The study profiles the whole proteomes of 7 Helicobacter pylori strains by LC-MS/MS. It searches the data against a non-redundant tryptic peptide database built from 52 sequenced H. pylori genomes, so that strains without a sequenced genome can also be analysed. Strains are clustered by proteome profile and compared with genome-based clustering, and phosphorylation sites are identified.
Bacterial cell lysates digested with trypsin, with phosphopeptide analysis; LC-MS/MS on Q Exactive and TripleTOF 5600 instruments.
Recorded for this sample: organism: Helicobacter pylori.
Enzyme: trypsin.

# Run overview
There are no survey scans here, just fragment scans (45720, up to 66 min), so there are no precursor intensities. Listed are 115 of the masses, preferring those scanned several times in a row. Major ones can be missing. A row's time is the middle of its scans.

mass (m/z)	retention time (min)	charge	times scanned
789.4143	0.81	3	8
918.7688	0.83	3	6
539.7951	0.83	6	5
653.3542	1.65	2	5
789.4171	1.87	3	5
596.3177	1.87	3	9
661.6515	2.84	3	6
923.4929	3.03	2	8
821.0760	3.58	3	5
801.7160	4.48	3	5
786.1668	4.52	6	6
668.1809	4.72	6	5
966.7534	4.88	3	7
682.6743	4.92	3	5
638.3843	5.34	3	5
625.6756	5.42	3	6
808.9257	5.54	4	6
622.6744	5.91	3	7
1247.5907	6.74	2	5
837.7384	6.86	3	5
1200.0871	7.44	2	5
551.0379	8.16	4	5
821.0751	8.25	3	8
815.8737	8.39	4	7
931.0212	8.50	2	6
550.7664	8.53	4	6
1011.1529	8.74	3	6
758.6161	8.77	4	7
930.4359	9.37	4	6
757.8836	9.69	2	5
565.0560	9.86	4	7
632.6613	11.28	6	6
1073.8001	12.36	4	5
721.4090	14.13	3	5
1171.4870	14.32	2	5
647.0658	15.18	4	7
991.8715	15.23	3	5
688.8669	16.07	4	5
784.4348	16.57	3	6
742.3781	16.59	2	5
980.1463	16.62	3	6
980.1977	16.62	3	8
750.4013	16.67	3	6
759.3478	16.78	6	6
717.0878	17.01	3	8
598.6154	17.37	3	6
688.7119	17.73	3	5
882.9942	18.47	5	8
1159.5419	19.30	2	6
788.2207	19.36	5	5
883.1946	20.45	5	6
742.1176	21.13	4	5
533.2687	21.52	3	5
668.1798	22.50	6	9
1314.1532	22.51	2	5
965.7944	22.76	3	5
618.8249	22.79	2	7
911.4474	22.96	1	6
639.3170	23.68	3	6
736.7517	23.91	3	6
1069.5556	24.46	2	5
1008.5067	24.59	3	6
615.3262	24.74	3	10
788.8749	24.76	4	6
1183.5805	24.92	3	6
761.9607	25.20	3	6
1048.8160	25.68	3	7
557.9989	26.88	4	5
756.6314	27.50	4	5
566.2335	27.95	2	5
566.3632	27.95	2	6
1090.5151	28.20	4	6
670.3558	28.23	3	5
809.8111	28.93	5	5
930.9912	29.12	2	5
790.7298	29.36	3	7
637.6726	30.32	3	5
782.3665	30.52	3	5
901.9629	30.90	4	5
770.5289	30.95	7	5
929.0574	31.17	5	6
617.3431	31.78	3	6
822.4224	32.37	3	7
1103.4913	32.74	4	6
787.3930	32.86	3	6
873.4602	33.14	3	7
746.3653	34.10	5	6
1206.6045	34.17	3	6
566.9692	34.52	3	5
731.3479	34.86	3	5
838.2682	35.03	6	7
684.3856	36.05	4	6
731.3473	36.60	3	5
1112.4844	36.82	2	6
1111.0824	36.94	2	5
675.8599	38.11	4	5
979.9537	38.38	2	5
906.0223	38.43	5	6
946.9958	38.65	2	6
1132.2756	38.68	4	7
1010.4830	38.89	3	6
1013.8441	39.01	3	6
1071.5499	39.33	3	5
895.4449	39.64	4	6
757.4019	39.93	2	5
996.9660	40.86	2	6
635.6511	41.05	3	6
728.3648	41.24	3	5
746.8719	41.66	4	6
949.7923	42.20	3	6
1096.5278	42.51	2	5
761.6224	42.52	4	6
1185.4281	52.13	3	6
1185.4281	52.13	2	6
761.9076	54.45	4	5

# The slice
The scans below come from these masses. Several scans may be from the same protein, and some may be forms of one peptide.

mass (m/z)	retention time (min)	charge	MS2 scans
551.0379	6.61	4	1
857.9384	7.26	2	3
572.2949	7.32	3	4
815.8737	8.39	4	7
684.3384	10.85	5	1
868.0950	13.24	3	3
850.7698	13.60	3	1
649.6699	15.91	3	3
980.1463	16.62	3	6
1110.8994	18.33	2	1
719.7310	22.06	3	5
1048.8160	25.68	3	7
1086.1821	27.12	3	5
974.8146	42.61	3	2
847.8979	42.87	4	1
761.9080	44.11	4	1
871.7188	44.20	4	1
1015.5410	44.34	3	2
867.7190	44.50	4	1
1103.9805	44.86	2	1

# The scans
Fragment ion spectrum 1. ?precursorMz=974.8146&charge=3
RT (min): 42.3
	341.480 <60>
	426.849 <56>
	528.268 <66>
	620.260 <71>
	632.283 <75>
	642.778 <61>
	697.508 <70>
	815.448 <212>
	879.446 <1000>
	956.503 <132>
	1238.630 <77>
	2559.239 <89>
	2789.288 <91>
Peptide call: GVETDLVEIPANWYLDDLPPM[Oxidation]MFIK (very low, 30%); alternatively GVETDLVEIPANWYLDDLPPMM[Oxidation]FIK (very low, 25%); alternatively none of these (low, 45%)
Protein: Peptidoglycan deacetylase (pgdA, O25080), if the peptide is right
Matched peaks, assuming the first: 620.260 (internal PPM[Oxidation]MF); 632.283 (internal PANWY); 815.448 (y7-CH4SO); 879.446 (y7); 956.503 (b9); 1238.630 (b12)

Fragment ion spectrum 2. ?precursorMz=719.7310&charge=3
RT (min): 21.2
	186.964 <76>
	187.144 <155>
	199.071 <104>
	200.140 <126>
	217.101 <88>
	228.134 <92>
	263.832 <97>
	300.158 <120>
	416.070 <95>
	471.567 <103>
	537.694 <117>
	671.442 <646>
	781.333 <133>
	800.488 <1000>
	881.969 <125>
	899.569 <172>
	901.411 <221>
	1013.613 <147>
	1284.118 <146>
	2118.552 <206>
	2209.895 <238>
Peptide call: SSSENLSVGLGLNVEGLLGALK (low, 60%); alternatively none of these (low, 40%)
Protein: Nucleoside triphosphate pyrophosphatase (HP_1240, O25838), if the peptide is right
Matched peaks: 200.140 (internal NL-CO); 228.134 (internal NL); 300.158 (internal EGL); 671.442 (y7); 800.488 (y8); 899.569 (y9); 1013.613 (y10)

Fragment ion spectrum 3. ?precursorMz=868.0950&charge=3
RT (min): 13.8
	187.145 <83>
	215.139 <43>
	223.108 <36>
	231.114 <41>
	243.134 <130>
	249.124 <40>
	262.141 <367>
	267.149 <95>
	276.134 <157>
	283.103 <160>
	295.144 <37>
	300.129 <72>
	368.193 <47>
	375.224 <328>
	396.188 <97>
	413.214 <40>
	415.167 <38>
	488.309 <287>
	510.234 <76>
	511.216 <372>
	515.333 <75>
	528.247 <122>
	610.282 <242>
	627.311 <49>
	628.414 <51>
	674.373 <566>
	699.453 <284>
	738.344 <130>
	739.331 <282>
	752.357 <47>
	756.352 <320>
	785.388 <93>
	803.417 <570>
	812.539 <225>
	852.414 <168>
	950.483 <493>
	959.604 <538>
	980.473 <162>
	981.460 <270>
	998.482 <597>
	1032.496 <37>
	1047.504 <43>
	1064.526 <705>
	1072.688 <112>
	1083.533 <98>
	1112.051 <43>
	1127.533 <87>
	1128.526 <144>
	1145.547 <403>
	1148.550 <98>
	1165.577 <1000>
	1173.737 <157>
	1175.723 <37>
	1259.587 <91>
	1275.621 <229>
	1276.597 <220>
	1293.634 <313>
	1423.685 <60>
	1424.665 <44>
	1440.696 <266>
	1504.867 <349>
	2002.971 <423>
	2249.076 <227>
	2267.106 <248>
Peptide call: ANGADVDYRRLYAFYINYTIGF (low, 60%); alternatively none of these (low, 40%)
Protein: Hop family outer membrane protein HopG (hopG, A0AAE7AN09), if the peptide is right
Matched peaks: 223.108 (y2); 510.234 (b6-H2O); 511.216 (b6-NH3); 528.247 (b6); 1083.533 (b18 2+); 2002.971 (b17); 2249.076 (b19-H2O); 2267.106 (b19)
Likely also present: ETPSM[Oxidation]TLFIALNLIR, 2+, precursor 867.98. Ions: 515.333 (y4); 699.453 (y6); 812.539 (y7); 1173.737 (y10); 1504.867 (y13)

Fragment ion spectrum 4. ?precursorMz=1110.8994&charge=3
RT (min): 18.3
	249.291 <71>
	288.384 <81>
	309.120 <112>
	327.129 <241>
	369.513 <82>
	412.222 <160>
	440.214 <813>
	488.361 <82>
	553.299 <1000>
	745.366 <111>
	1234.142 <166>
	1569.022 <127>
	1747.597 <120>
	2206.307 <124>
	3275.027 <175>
Peptide call: [Gln->pyro-Glu]-QSQIILPASLFNDPQLNTDGFQQLQTTTTK (low, 60%); alternatively none of these (low, 40%)
Protein: a variant or close relative of Outer membrane beta-barrel protein (HG562_07210, A0AAE7TRR2), if the peptide is right
Matched peaks: 309.120 (b3-H2O); 327.129 (b3); 412.222 (a4); 440.214 (b4); 553.299 (b5)

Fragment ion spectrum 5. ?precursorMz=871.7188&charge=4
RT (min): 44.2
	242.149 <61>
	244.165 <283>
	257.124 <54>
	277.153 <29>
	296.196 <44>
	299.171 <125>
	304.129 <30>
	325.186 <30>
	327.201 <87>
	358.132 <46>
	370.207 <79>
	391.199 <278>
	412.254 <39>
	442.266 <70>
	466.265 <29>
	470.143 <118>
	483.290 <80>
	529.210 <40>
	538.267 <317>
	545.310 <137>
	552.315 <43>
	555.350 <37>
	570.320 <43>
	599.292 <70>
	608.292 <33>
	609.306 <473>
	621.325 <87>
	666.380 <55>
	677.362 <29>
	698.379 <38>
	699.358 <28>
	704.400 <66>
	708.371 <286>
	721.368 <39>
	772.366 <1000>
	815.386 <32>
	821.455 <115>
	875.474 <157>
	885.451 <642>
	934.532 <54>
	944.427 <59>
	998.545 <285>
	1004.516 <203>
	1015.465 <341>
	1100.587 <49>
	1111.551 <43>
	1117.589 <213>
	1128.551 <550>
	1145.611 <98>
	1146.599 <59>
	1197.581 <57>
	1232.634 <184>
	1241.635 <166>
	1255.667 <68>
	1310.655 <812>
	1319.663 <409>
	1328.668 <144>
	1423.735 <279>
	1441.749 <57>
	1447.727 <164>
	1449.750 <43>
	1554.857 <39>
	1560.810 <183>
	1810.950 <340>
Peptide call: NNESEKLEALLSLIANALLQSSFLLYAFM[Oxidation]PK (very high, 99%)
Protein: Methionine--tRNA ligase (metG, P56127)
Matched peaks: 242.149 (internal LQ); 244.165 (y2); 257.124 (internal ANA); 277.153 (internal LY); 299.171 (internal IAN); 327.201 (y3-CH4SO); 358.132 (b3); 370.207 (internal IANA); 391.199 (y3); 412.254 (internal LIAN); 442.266 (internal KLEA); 529.210 (internal YAFM[Oxidation]); 538.267 (y4); 545.310 (y5-CH4SO); 609.306 (y5); 621.325 (b11 2+); 708.371 (y6-CH4SO); 772.366 (y6); 815.386 (b7); 821.455 (y7-CH4SO); 885.451 (y7); 934.532 (y8-CH4SO); 944.427 (b8); 998.545 (y8); 1015.465 (b9); 1128.551 (b10); 1145.611 (y9); 1232.634 (y10); 1241.635 (b11); 1255.667 (y11-CH4SO); 1310.655 (b12-H2O); 1319.663 (y11); 1328.668 (b12); 1423.735 (b13-H2O); 1441.749 (b13); 1447.727 (y12); 1560.810 (y13); 1810.950 (b17)

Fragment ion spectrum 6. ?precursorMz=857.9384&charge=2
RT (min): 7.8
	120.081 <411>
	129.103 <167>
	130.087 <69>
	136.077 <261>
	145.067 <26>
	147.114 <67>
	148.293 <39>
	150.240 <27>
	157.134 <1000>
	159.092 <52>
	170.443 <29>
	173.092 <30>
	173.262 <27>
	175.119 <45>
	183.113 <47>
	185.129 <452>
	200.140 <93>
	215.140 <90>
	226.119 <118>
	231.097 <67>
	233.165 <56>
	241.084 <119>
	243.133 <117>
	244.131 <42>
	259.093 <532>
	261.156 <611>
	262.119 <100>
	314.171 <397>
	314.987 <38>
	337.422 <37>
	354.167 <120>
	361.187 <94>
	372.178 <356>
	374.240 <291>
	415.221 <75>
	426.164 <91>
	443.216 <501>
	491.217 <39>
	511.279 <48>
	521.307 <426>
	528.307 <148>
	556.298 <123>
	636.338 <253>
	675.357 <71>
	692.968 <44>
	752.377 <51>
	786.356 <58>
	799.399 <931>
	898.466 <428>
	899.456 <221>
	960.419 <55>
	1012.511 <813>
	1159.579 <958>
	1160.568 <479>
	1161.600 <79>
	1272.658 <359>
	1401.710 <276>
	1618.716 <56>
Peptide call: ALEELFNVYDFLNK (very high, 99%)
Protein: Methionine--tRNA ligase (metG, P56127)
Matched peaks: 120.081 (imm F); 129.103 (y1-H2O); 130.087 (y1-NH3); 136.077 (imm Y); 147.114 (y1); 157.134 (a2); 185.129 (b2); 215.140 (internal LE-CO); 231.097 (internal EE-CO); 241.084 (internal EE-H2O); 243.133 (internal LE); 244.131 (y2-NH3); 259.093 (internal EE); 261.156 (y2); 262.119 (internal FN); 314.171 (b3); 354.167 (internal LEE-H2O); 361.187 (internal FNV); 372.178 (internal LEE); 374.240 (y3); 415.221 (a4); 426.164 (internal YDF); 443.216 (b4); 521.307 (y4); 528.307 (a5); 556.298 (b5); 636.338 (y5); 799.399 (y6); 898.466 (y7); 899.456 (b8-NH3); 1012.511 (y8); 1159.579 (y9); 1272.658 (y10); 1401.710 (y11)

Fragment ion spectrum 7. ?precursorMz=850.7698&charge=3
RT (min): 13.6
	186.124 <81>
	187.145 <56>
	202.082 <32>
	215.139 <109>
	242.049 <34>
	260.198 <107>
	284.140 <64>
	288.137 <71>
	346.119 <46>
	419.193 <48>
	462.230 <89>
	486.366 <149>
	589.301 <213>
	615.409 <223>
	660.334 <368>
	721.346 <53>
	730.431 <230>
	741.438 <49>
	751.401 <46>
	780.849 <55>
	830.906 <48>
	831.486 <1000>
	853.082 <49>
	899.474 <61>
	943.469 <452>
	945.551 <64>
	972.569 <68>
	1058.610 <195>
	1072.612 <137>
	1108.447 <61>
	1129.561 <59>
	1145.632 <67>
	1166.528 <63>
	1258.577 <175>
Peptide call: APTGYVAPWWEFSNITN[Deamidated]ELLLK (very high, 98%)
Protein: Peptidoglycan deacetylase (pgdA, O25080)
Matched peaks: 187.145 (y3 2+); 202.082 (internal SN); 215.139 (internal IT); 260.198 (y2); 284.140 (internal PW); 419.193 (internal PTGY); 486.366 (y4); 589.301 (b6); 615.409 (y5); 660.334 (b7); 730.431 (y6); 831.486 (y7); 943.469 (b9); 1058.610 (y9); 1129.561 (b10); 1145.632 (y10); 1258.577 (b11)

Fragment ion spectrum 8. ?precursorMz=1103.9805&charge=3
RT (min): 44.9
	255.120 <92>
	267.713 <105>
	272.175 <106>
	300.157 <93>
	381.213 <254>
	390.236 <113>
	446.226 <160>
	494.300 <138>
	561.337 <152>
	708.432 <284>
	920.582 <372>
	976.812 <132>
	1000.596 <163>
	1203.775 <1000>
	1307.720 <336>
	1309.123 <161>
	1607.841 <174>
Peptide call: VFDENTTKLFLWILTATIALVVLTLIYAK (low, 45%); alternatively VFNENTTKLFLWILTATIALVVLTLIYAK at M+1 (very low, 15%); alternatively none of these (low, 40%)
Protein: a variant or close relative of Chemotaxis protein (BIZ48_07275, A0A1Q9JC32), if the peptide is right
Matched peaks, assuming the first: 381.213 (y3); 494.300 (y4); 708.432 (y6); 920.582 (y8); 1203.775 (y11); 1607.841 (b13)

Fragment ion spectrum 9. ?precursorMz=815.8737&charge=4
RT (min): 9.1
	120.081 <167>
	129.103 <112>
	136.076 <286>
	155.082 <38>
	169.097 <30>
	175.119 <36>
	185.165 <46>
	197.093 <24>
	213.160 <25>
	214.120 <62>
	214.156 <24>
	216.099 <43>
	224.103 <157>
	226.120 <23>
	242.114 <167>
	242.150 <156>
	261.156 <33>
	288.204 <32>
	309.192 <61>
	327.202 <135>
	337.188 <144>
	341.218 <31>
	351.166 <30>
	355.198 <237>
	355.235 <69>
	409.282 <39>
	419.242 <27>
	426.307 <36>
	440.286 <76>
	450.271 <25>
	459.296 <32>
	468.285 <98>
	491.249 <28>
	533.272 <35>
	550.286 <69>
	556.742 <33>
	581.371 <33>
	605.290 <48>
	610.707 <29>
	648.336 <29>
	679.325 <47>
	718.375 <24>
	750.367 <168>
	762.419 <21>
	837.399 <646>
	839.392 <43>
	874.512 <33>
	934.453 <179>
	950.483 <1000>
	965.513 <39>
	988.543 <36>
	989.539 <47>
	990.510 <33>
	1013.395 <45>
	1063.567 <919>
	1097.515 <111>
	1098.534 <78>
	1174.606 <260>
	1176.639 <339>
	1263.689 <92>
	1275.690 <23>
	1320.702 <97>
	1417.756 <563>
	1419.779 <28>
Peptide call: FAYSHYDEVSQMVIAATSYYTDINTENK (high, 90%)
Protein: a variant or close relative of Chemotaxis protein (BIZ48_07275, A0A1Q9JC32)
Matched peaks: 120.081 (imm F); 129.103 (y1-H2O); 136.076 (imm Y); 261.156 (y2); 491.249 (y4); 556.742 (b9 2+); 605.290 (y5); 718.375 (y6); 934.453 (y8); 1013.395 (b8); 1097.515 (y9)
Likely also present: VNPGSIILSAEMMLR, 2+, precursor 815.94. Ions: 175.119 (y1); 214.120 (b2); 288.204 (y2); 419.242 (y3); 550.286 (y4); 679.325 (y5); 750.367 (y6); 837.399 (y7); 950.483 (y8); 1063.567 (y9); 1263.689 (y11); 1320.702 (y12); 1417.756 (y13)

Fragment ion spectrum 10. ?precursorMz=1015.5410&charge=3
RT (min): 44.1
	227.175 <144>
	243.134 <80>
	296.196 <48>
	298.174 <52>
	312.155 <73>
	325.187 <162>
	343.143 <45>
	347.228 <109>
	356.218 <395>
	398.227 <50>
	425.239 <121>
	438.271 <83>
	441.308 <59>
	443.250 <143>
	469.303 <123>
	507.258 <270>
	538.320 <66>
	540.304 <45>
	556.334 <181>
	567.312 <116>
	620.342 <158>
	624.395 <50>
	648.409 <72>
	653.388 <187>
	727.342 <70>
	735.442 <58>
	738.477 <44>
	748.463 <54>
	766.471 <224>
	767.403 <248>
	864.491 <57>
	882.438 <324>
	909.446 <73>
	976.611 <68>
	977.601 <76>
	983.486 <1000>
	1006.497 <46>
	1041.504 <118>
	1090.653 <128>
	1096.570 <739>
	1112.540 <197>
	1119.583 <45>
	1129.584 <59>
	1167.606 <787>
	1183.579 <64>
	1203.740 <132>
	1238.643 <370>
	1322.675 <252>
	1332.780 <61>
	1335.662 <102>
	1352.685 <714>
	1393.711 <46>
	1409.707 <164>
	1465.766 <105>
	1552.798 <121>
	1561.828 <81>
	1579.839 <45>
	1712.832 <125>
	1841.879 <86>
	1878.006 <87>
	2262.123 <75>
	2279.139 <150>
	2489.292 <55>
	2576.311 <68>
Peptide call: LLEISPLPINIEC[Carbamidomethyl]SINAAITDFLC[Carbamidomethyl]SLK (very high, 99%)
Protein: Pyridoxine 5'-phosphate synthase (pdxJ, A0A6F8EW83)
Matched peaks: 227.175 (b2); 243.134 (internal LE); 298.174 (internal ISP); 325.187 (internal PIN); 347.228 (y3); 356.218 (b3); 438.271 (internal LPIN); 441.308 (a4); 443.250 (internal LEIS); 469.303 (b4); 507.258 (y4); 538.320 (b5-H2O); 556.334 (b5); 567.312 (internal PINIE); 620.342 (y5); 648.409 (internal PLPINI); 653.388 (b6); 727.342 (internal PINIEC[Carbamidomethyl]); 738.477 (a7); 748.463 (b7-H2O); 766.471 (b7); 882.438 (y7); 976.611 (b9); 983.486 (y8); 1090.653 (b10); 1096.570 (y9); 1167.606 (y10); 1203.740 (b11); 1238.643 (y11); 1332.780 (b12); 1335.662 (y12-NH3); 1352.685 (y12); 1465.766 (y13); 1552.798 (y14); 1561.828 (b14-H2O); 1579.839 (b14); 1712.832 (y15); 1841.879 (y16); 1878.006 (b17); 2262.123 (y20-NH3); 2279.139 (y20); 2489.292 (y22); 2576.311 (y23)

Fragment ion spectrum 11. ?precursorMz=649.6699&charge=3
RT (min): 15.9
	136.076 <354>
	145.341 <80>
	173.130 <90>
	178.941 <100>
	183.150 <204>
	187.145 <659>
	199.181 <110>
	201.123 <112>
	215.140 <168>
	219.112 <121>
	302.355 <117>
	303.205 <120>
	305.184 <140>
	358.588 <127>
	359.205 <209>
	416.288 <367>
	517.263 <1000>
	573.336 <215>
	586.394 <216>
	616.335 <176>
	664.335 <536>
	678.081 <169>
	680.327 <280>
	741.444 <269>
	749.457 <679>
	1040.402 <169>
Peptide call: IDYGFAEAMTVYGIIGVK (low, 60%); alternatively none of these (low, 40%)
Protein: Small ribosomal subunit protein uS3 (rpsC, P56010), if the peptide is right
Matched peaks: 136.076 (imm Y); 201.123 (a2); 303.205 (y3); 416.288 (y4); 586.394 (y6); 749.457 (y7)

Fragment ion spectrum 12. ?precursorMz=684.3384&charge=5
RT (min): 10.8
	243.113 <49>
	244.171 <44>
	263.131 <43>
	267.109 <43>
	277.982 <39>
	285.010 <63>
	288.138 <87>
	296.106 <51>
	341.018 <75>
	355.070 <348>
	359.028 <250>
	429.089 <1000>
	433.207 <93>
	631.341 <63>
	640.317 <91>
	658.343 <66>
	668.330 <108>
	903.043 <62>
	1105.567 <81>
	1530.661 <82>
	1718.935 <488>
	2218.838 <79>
Peptide call: GMVLGQALDC[Carbamidomethyl]YFENTPLNLEQLTFLHEHK (low, 60%); alternatively none of these (low, 40%)
Protein: Geranyl transferase (AM496_07265, A0ABD4B400), if the peptide is right
Matched peaks: 288.138 (b3); 640.317 (b7-NH3); 1105.567 (y18 2+); 1718.935 (y14)

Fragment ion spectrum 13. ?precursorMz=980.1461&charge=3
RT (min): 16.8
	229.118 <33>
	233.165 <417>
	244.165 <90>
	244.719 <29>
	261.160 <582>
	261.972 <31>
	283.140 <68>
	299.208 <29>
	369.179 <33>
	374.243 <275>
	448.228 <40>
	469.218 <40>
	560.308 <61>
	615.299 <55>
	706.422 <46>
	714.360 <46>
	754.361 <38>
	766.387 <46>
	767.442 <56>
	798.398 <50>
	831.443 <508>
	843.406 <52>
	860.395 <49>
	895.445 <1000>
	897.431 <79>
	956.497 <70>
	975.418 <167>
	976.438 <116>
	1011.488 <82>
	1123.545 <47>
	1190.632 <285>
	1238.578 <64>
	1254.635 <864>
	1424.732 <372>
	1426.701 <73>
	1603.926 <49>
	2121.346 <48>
Peptide call: GVETDLVEIPANWYLDDLPPM[Oxidation]M[Oxidation]FIK (high, 90%)
Protein: Peptidoglycan deacetylase (pgdA, O25080)
Matched peaks: 283.140 (internal PAN); 369.179 (b4-H2O); 448.228 (y7 2+); 469.218 (internal PANW); 615.299 (b6); 714.360 (b7); 798.398 (y6); 831.443 (y7-CH4SO); 843.406 (b8); 895.445 (y7); 956.497 (b9); 1123.545 (y9); 1238.578 (y10); 1424.732 (b13)

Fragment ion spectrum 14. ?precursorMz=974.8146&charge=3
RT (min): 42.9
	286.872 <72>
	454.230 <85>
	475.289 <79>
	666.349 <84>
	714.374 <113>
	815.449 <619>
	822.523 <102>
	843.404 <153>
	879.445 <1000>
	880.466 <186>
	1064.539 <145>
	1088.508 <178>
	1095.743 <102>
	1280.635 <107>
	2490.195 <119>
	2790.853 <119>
Peptide call: GVETDLVEIPANWYLDDLPPM[Oxidation]MFIK (very low, 30%); alternatively GVETDLVEIPANWYLDDLPPMM[Oxidation]FIK (very low, 30%); alternatively none of these (low, 40%)
Protein: Peptidoglycan deacetylase (pgdA, O25080), if the peptide is right
Matched peaks, assuming the first: 714.374 (b7); 815.449 (y7-CH4SO); 843.404 (b8); 879.445 (y7)

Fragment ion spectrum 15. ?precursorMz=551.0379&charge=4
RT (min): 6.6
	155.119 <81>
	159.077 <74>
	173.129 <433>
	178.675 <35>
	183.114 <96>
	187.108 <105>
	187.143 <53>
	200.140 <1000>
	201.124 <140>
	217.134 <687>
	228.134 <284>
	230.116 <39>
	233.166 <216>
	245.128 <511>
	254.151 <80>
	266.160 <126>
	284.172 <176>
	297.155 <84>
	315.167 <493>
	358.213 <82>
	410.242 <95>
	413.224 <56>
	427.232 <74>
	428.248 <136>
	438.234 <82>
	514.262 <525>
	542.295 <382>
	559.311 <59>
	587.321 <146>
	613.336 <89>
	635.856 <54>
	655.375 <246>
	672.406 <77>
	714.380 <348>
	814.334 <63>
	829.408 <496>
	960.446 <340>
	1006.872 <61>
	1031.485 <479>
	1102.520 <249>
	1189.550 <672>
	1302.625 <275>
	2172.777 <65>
Peptide call: NISLNIPFISAAMDTVTEHK (very high, 99%)
Protein: a variant or close relative of Inosine-5'-monophosphate dehydrogenase (guaB, P56088)
Matched peaks: 159.077 (internal SA); 173.129 (internal IS-CO); 183.114 (internal IS-H2O); 200.140 (a2); 201.124 (internal IS); 217.134 (internal PF-CO); 228.134 (b2); 230.116 (internal SAA); 245.128 (internal PF); 266.160 (y2-H2O); 284.172 (y2); 297.155 (b3-H2O); 315.167 (b3); 358.213 (internal IPF); 410.242 (b4-H2O); 428.248 (b4); 514.262 (y4); 542.295 (b5); 587.321 (internal PFISAA); 613.336 (y5); 655.375 (b6); 714.380 (y6); 829.408 (y7); 960.446 (y8); 1031.485 (y9); 1102.520 (y10); 1189.550 (y11); 1302.625 (y12)

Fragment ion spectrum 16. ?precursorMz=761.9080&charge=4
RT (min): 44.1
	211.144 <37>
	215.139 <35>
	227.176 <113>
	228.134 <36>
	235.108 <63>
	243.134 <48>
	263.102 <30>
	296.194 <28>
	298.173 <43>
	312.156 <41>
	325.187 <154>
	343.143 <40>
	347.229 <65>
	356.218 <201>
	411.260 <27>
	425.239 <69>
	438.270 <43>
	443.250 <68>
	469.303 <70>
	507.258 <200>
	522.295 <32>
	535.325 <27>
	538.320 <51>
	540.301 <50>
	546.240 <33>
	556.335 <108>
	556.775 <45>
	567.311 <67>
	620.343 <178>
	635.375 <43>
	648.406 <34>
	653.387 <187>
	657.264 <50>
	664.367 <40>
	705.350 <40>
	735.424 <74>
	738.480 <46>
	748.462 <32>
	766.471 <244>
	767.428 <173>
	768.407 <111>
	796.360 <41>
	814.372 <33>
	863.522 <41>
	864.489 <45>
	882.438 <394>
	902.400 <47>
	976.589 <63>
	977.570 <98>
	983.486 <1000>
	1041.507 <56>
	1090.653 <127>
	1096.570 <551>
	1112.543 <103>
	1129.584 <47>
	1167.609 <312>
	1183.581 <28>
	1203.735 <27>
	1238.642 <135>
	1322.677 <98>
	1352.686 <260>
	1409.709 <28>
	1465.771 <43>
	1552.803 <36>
Same neutral mass as scan 10, at another charge and at about the same time. Recurring here: that scan's y7, y8, y9, y10, y11, y12, y13 and y14.
Peptide call: LLEISPLPINIEC[Carbamidomethyl]SINAAITDFLC[Carbamidomethyl]SLK (very high, 99%)
Protein: Pyridoxine 5'-phosphate synthase (pdxJ, A0A6F8EW83)
Matched peaks: 211.144 (internal PL); 215.139 (internal IT); 227.176 (b2); 228.134 (internal IN); 235.108 (internal DF-CO); 243.134 (internal LE); 263.102 (internal DF); 325.187 (internal PIN); 347.229 (y3); 356.218 (b3); 411.260 (internal ISPL); 438.270 (internal LPIN); 443.250 (internal LEIS); 469.303 (b4); 507.258 (y4); 535.325 (internal PLPIN); 538.320 (b5-H2O); 556.335 (b5); 567.311 (internal PINIE); 620.343 (y5); 635.375 (b6-H2O); 648.406 (internal PLPINI); 653.387 (b6); 738.480 (a7); 748.462 (b7-H2O); 766.471 (b7); 863.522 (b8); 882.438 (y7); 983.486 (y8); 1090.653 (b10); 1096.570 (y9); 1167.609 (y10); 1203.735 (b11); 1238.642 (y11); 1352.686 (y12); 1409.709 (y25 2+); 1465.771 (y13); 1552.803 (y14)

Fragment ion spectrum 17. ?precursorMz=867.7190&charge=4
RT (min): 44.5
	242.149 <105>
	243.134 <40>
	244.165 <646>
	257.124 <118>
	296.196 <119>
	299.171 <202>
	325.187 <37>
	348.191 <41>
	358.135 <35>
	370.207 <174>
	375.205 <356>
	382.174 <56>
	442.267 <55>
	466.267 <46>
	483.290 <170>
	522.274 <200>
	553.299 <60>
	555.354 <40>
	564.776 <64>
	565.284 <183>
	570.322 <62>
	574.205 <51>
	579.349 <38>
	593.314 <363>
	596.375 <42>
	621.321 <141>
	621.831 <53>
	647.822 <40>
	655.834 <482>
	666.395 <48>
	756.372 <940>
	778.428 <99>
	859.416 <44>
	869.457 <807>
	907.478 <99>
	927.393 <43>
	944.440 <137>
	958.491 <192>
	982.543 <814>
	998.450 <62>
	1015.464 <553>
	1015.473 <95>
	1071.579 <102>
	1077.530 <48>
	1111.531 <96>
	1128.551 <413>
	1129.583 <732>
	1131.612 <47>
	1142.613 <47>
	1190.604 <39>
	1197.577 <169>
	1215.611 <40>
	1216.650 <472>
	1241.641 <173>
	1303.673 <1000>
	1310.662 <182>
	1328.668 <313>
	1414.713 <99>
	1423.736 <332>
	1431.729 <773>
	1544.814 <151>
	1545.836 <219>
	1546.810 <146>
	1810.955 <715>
Against scan 5, the neutral mass is about 16.00 Da lighter. Recurring here: that scan's b8, b9, b10, b11, b11 2+, b12, b17 and y2. Shifted by that mass: that scan's y3 to 375.205, y4 to 522.274, y5 to 593.314, y6 to 756.372, y7 to 869.457.
Peptide call: NNESEKLEALLSLIANALLQSSFLLYAFMPK (very high, 99%)
Protein: Methionine--tRNA ligase (metG, P56127)
Matched peaks: 242.149 (internal LQ); 243.134 (internal LE); 244.165 (y2); 257.124 (internal ANA); 299.171 (internal IAN); 348.191 (internal SFL); 358.135 (b3); 370.207 (internal IANA); 375.205 (y3); 382.174 (internal YAF); 442.267 (internal KLEA); 522.274 (y4); 564.776 (b10 2+); 574.205 (b5); 593.314 (y5); 621.321 (b11 2+); 655.834 (b12-H2O 2+); 756.372 (y6); 869.457 (y7); 927.393 (b8-NH3); 944.440 (b8); 982.543 (y8); 998.450 (b9-NH3); 1015.473 (b9); 1111.531 (b10-NH3); 1128.551 (b10); 1216.650 (y10); 1241.641 (b11); 1303.673 (y11); 1310.662 (b12-H2O); 1328.668 (b12); 1414.713 (y12-NH3); 1423.736 (b13-H2O); 1431.729 (y12); 1544.814 (y13); 1810.955 (b17)

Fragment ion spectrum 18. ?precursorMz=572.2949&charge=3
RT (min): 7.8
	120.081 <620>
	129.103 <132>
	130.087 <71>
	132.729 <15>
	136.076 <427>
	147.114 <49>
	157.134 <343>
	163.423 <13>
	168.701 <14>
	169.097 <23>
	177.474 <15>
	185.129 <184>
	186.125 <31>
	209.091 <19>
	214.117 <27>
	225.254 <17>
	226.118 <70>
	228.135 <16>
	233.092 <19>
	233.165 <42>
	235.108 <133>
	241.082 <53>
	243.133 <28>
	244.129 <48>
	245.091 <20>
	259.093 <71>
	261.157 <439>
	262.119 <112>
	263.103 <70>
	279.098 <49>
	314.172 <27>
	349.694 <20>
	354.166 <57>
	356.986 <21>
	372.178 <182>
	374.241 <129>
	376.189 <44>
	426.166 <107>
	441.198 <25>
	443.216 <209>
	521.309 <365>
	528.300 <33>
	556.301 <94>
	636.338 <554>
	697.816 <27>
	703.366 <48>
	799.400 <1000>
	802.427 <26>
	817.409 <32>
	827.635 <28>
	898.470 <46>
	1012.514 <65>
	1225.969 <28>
Same neutral mass as scan 6, in a different charge state and at about the same time. The peaks in common include scan 6's y1, y2, y3, y4, y5, y6, y7 and y8.
Peptide call: ALEELFNVYDFLNK (very high, 99%)
Protein: Methionine--tRNA ligase (metG, P56127)
Matched peaks: 120.081 (imm F); 129.103 (y1-H2O); 130.087 (y1-NH3); 136.076 (imm Y); 147.114 (y1); 157.134 (a2); 185.129 (b2); 186.125 (internal NV-CO); 214.117 (internal NV); 228.135 (internal LN); 235.108 (internal DF-CO); 241.082 (internal EE-H2O); 243.133 (internal LE); 244.129 (y2-NH3); 259.093 (internal EE); 261.157 (y2); 262.119 (internal FN); 263.103 (internal DF); 279.098 (internal YD); 314.172 (b3); 354.166 (internal LEE-H2O); 372.178 (internal LEE); 374.241 (y3); 376.189 (internal DFL); 426.166 (internal YDF); 443.216 (b4); 521.309 (y4); 556.301 (b5); 636.338 (y5); 703.366 (b6); 799.400 (y6); 817.409 (b7); 898.470 (y7); 1012.514 (y8)

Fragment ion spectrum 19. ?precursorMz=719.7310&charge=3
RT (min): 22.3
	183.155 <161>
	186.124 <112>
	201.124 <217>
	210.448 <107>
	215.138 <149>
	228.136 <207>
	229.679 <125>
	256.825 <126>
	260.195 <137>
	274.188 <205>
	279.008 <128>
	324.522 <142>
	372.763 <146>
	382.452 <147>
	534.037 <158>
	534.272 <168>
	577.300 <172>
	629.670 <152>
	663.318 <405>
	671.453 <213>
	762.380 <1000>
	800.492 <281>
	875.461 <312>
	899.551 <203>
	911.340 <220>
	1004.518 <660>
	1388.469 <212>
Peptide call: SSSENLSVGLGLNVEGLLGALK (low, 60%); alternatively none of these (low, 40%)
Protein: Nucleoside triphosphate pyrophosphatase (HP_1240, O25838), if the peptide is right
Matched peaks: 260.195 (y2); 671.453 (y7); 800.492 (y8); 899.551 (y9)

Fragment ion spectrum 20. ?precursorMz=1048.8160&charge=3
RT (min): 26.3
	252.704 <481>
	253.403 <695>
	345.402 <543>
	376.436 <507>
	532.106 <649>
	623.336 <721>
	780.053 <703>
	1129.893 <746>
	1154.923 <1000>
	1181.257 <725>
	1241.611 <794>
Peptide call: SPNSFGFVSPHDIGQM[Oxidation]WIDQFDWVYR (low, 60%); alternatively none of these (low, 40%)
Protein: Peptidoglycan deacetylase (pgdA, O25080), if the peptide is right
Matched peaks: 623.336 (y4); 1241.611 (y9)

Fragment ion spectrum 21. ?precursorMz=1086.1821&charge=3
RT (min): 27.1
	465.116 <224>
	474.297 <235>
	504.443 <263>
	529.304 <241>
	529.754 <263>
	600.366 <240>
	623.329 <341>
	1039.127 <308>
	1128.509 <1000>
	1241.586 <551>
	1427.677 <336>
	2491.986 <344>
Peptide call: KSPNSFGFVSPHDIGQMWIDQFDWVYR (low, 60%); alternatively none of these (low, 40%)
Protein: Peptidoglycan deacetylase (pgdA, O25080), if the peptide is right
Matched peaks: 623.329 (y4); 1128.509 (y8); 1241.586 (y9); 1427.677 (y10)

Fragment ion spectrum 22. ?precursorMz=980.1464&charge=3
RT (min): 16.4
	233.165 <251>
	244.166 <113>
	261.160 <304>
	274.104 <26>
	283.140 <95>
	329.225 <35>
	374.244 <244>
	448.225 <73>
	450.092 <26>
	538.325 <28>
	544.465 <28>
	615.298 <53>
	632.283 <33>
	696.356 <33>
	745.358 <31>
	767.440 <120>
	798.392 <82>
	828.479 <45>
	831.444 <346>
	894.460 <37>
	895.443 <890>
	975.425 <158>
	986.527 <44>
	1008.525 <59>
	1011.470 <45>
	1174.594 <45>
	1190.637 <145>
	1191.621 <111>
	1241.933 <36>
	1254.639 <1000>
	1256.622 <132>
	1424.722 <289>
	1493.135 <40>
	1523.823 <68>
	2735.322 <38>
The same precursor as scan 13 and at about the same time. Shared peaks include scan 13's b6, b13, y6, y7 and y7 2+.
Peptide call: GVETDLVEIPANWYLDDLPPM[Oxidation]M[Oxidation]FIK (low, 60%); alternatively none of these (low, 40%)
Protein: Peptidoglycan deacetylase (pgdA, O25080), if the peptide is right
Matched peaks: 283.140 (internal PAN); 448.225 (y7 2+); 615.298 (b6); 632.283 (internal PANWY); 696.356 (b7-H2O); 798.392 (y6); 831.444 (y7-CH4SO); 895.443 (y7); 1008.525 (y8); 1424.722 (b13)

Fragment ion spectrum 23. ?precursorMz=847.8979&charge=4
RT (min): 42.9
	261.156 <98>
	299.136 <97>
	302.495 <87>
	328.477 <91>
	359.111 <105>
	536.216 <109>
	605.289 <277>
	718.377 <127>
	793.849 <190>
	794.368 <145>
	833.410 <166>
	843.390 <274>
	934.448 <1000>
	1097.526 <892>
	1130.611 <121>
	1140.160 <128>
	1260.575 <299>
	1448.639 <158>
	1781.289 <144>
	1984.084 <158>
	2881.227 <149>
Against scan 9, this peptide measures about 128.10 Da heavier. Shared peaks include that scan's y2, y5, y6, y8 and y9.
Peptide call: KFAYSHYDEVSQMVIAATSYYTDINTENK (high, 90%)
Protein: a variant or close relative of Chemotaxis protein (BIZ48_07275, A0A1Q9JC32)
Matched peaks: 261.156 (y2); 605.289 (y5); 718.377 (y6); 793.849 (b13 2+); 833.410 (y7); 843.390 (b14 2+); 934.448 (y8); 1097.526 (y9); 1260.575 (y10); 1448.639 (y12)

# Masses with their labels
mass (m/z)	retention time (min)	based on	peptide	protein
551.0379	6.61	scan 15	NISLNIPFISAAMDTVTEHK	a variant or close relative of guaB
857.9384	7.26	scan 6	ALEELFNVYDFLNK	metG
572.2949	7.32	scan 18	ALEELFNVYDFLNK	metG
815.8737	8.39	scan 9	FAYSHYDEVSQMVIAATSYYTDINTENK	a variant or close relative of Chemotaxis protein (A0A1Q9JC32)
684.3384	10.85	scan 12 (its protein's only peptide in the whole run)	GMVLGQALDC[Carbamidomethyl]YFENTPLNLEQLTFLHEHK (uncertain)	Geranyl transferase (A0ABD4B400), if the peptide is right (rests on one peptide)
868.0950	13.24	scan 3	ANGADVDYRRLYAFYINYTIGF (uncertain)	hopG, if the peptide is right
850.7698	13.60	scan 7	APTGYVAPWWEFSNITN[Deamidated]ELLLK	pgdA
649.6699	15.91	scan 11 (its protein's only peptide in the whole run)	IDYGFAEAMTVYGIIGVK (uncertain)	rpsC, if the peptide is right (rests on one peptide)
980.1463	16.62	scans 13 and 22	GVETDLVEIPANWYLDDLPPM[Oxidation]M[Oxidation]FIK	pgdA
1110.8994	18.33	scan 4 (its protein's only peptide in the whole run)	[Gln->pyro-Glu]-QSQIILPASLFNDPQLNTDGFQQLQTTTTK (uncertain)	a variant or close relative of Outer membrane beta-barrel protein (A0AAE7TRR2), if the peptide is right (rests on one peptide)
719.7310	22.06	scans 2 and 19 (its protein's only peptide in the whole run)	SSSENLSVGLGLNVEGLLGALK (uncertain)	HP_1240, if the peptide is right (rests on one peptide)
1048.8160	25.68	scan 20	SPNSFGFVSPHDIGQM[Oxidation]WIDQFDWVYR (uncertain)	pgdA, if the peptide is right
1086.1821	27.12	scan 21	KSPNSFGFVSPHDIGQMWIDQFDWVYR (uncertain)	pgdA, if the peptide is right
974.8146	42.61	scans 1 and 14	GVETDLVEIPANWYLDDLPPM[Oxidation]MFIK (only a guess)	pgdA, if the peptide is right
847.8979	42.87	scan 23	KFAYSHYDEVSQMVIAATSYYTDINTENK	a variant or close relative of Chemotaxis protein (A0A1Q9JC32)
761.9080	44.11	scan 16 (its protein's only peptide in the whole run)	LLEISPLPINIEC[Carbamidomethyl]SINAAITDFLC[Carbamidomethyl]SLK	pdxJ (rests on one peptide)
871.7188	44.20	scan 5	NNESEKLEALLSLIANALLQSSFLLYAFM[Oxidation]PK	metG
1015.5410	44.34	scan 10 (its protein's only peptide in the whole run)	LLEISPLPINIEC[Carbamidomethyl]SINAAITDFLC[Carbamidomethyl]SLK	pdxJ (rests on one peptide)
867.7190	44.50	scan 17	NNESEKLEALLSLIANALLQSSFLLYAFMPK	metG
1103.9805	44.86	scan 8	VFDENTTKLFLWILTATIALVVLTLIYAK (only a guess)	a variant or close relative of Chemotaxis protein (A0A1Q9JC32), if the peptide is right

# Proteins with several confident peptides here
- Scans 5, 6, 17 and 18: 2 peptides of Methionine--tRNA ligase (metG, P56127). These scans cover residues 411-424 and 437-467 of its 650 residues.
- Scans 7 and 13: 2 peptides of Peptidoglycan deacetylase (pgdA, O25080). These scans cover residues 119-140 and 184-208 of its 293 residues. Scans 1, 14, 20, 21 and 22 may belong here too.
- Scans 9 and 23: 2 peptides of Chemotaxis protein (BIZ48_07275, A0A1Q9JC32) or of its close relatives. Scan 8 may belong here too.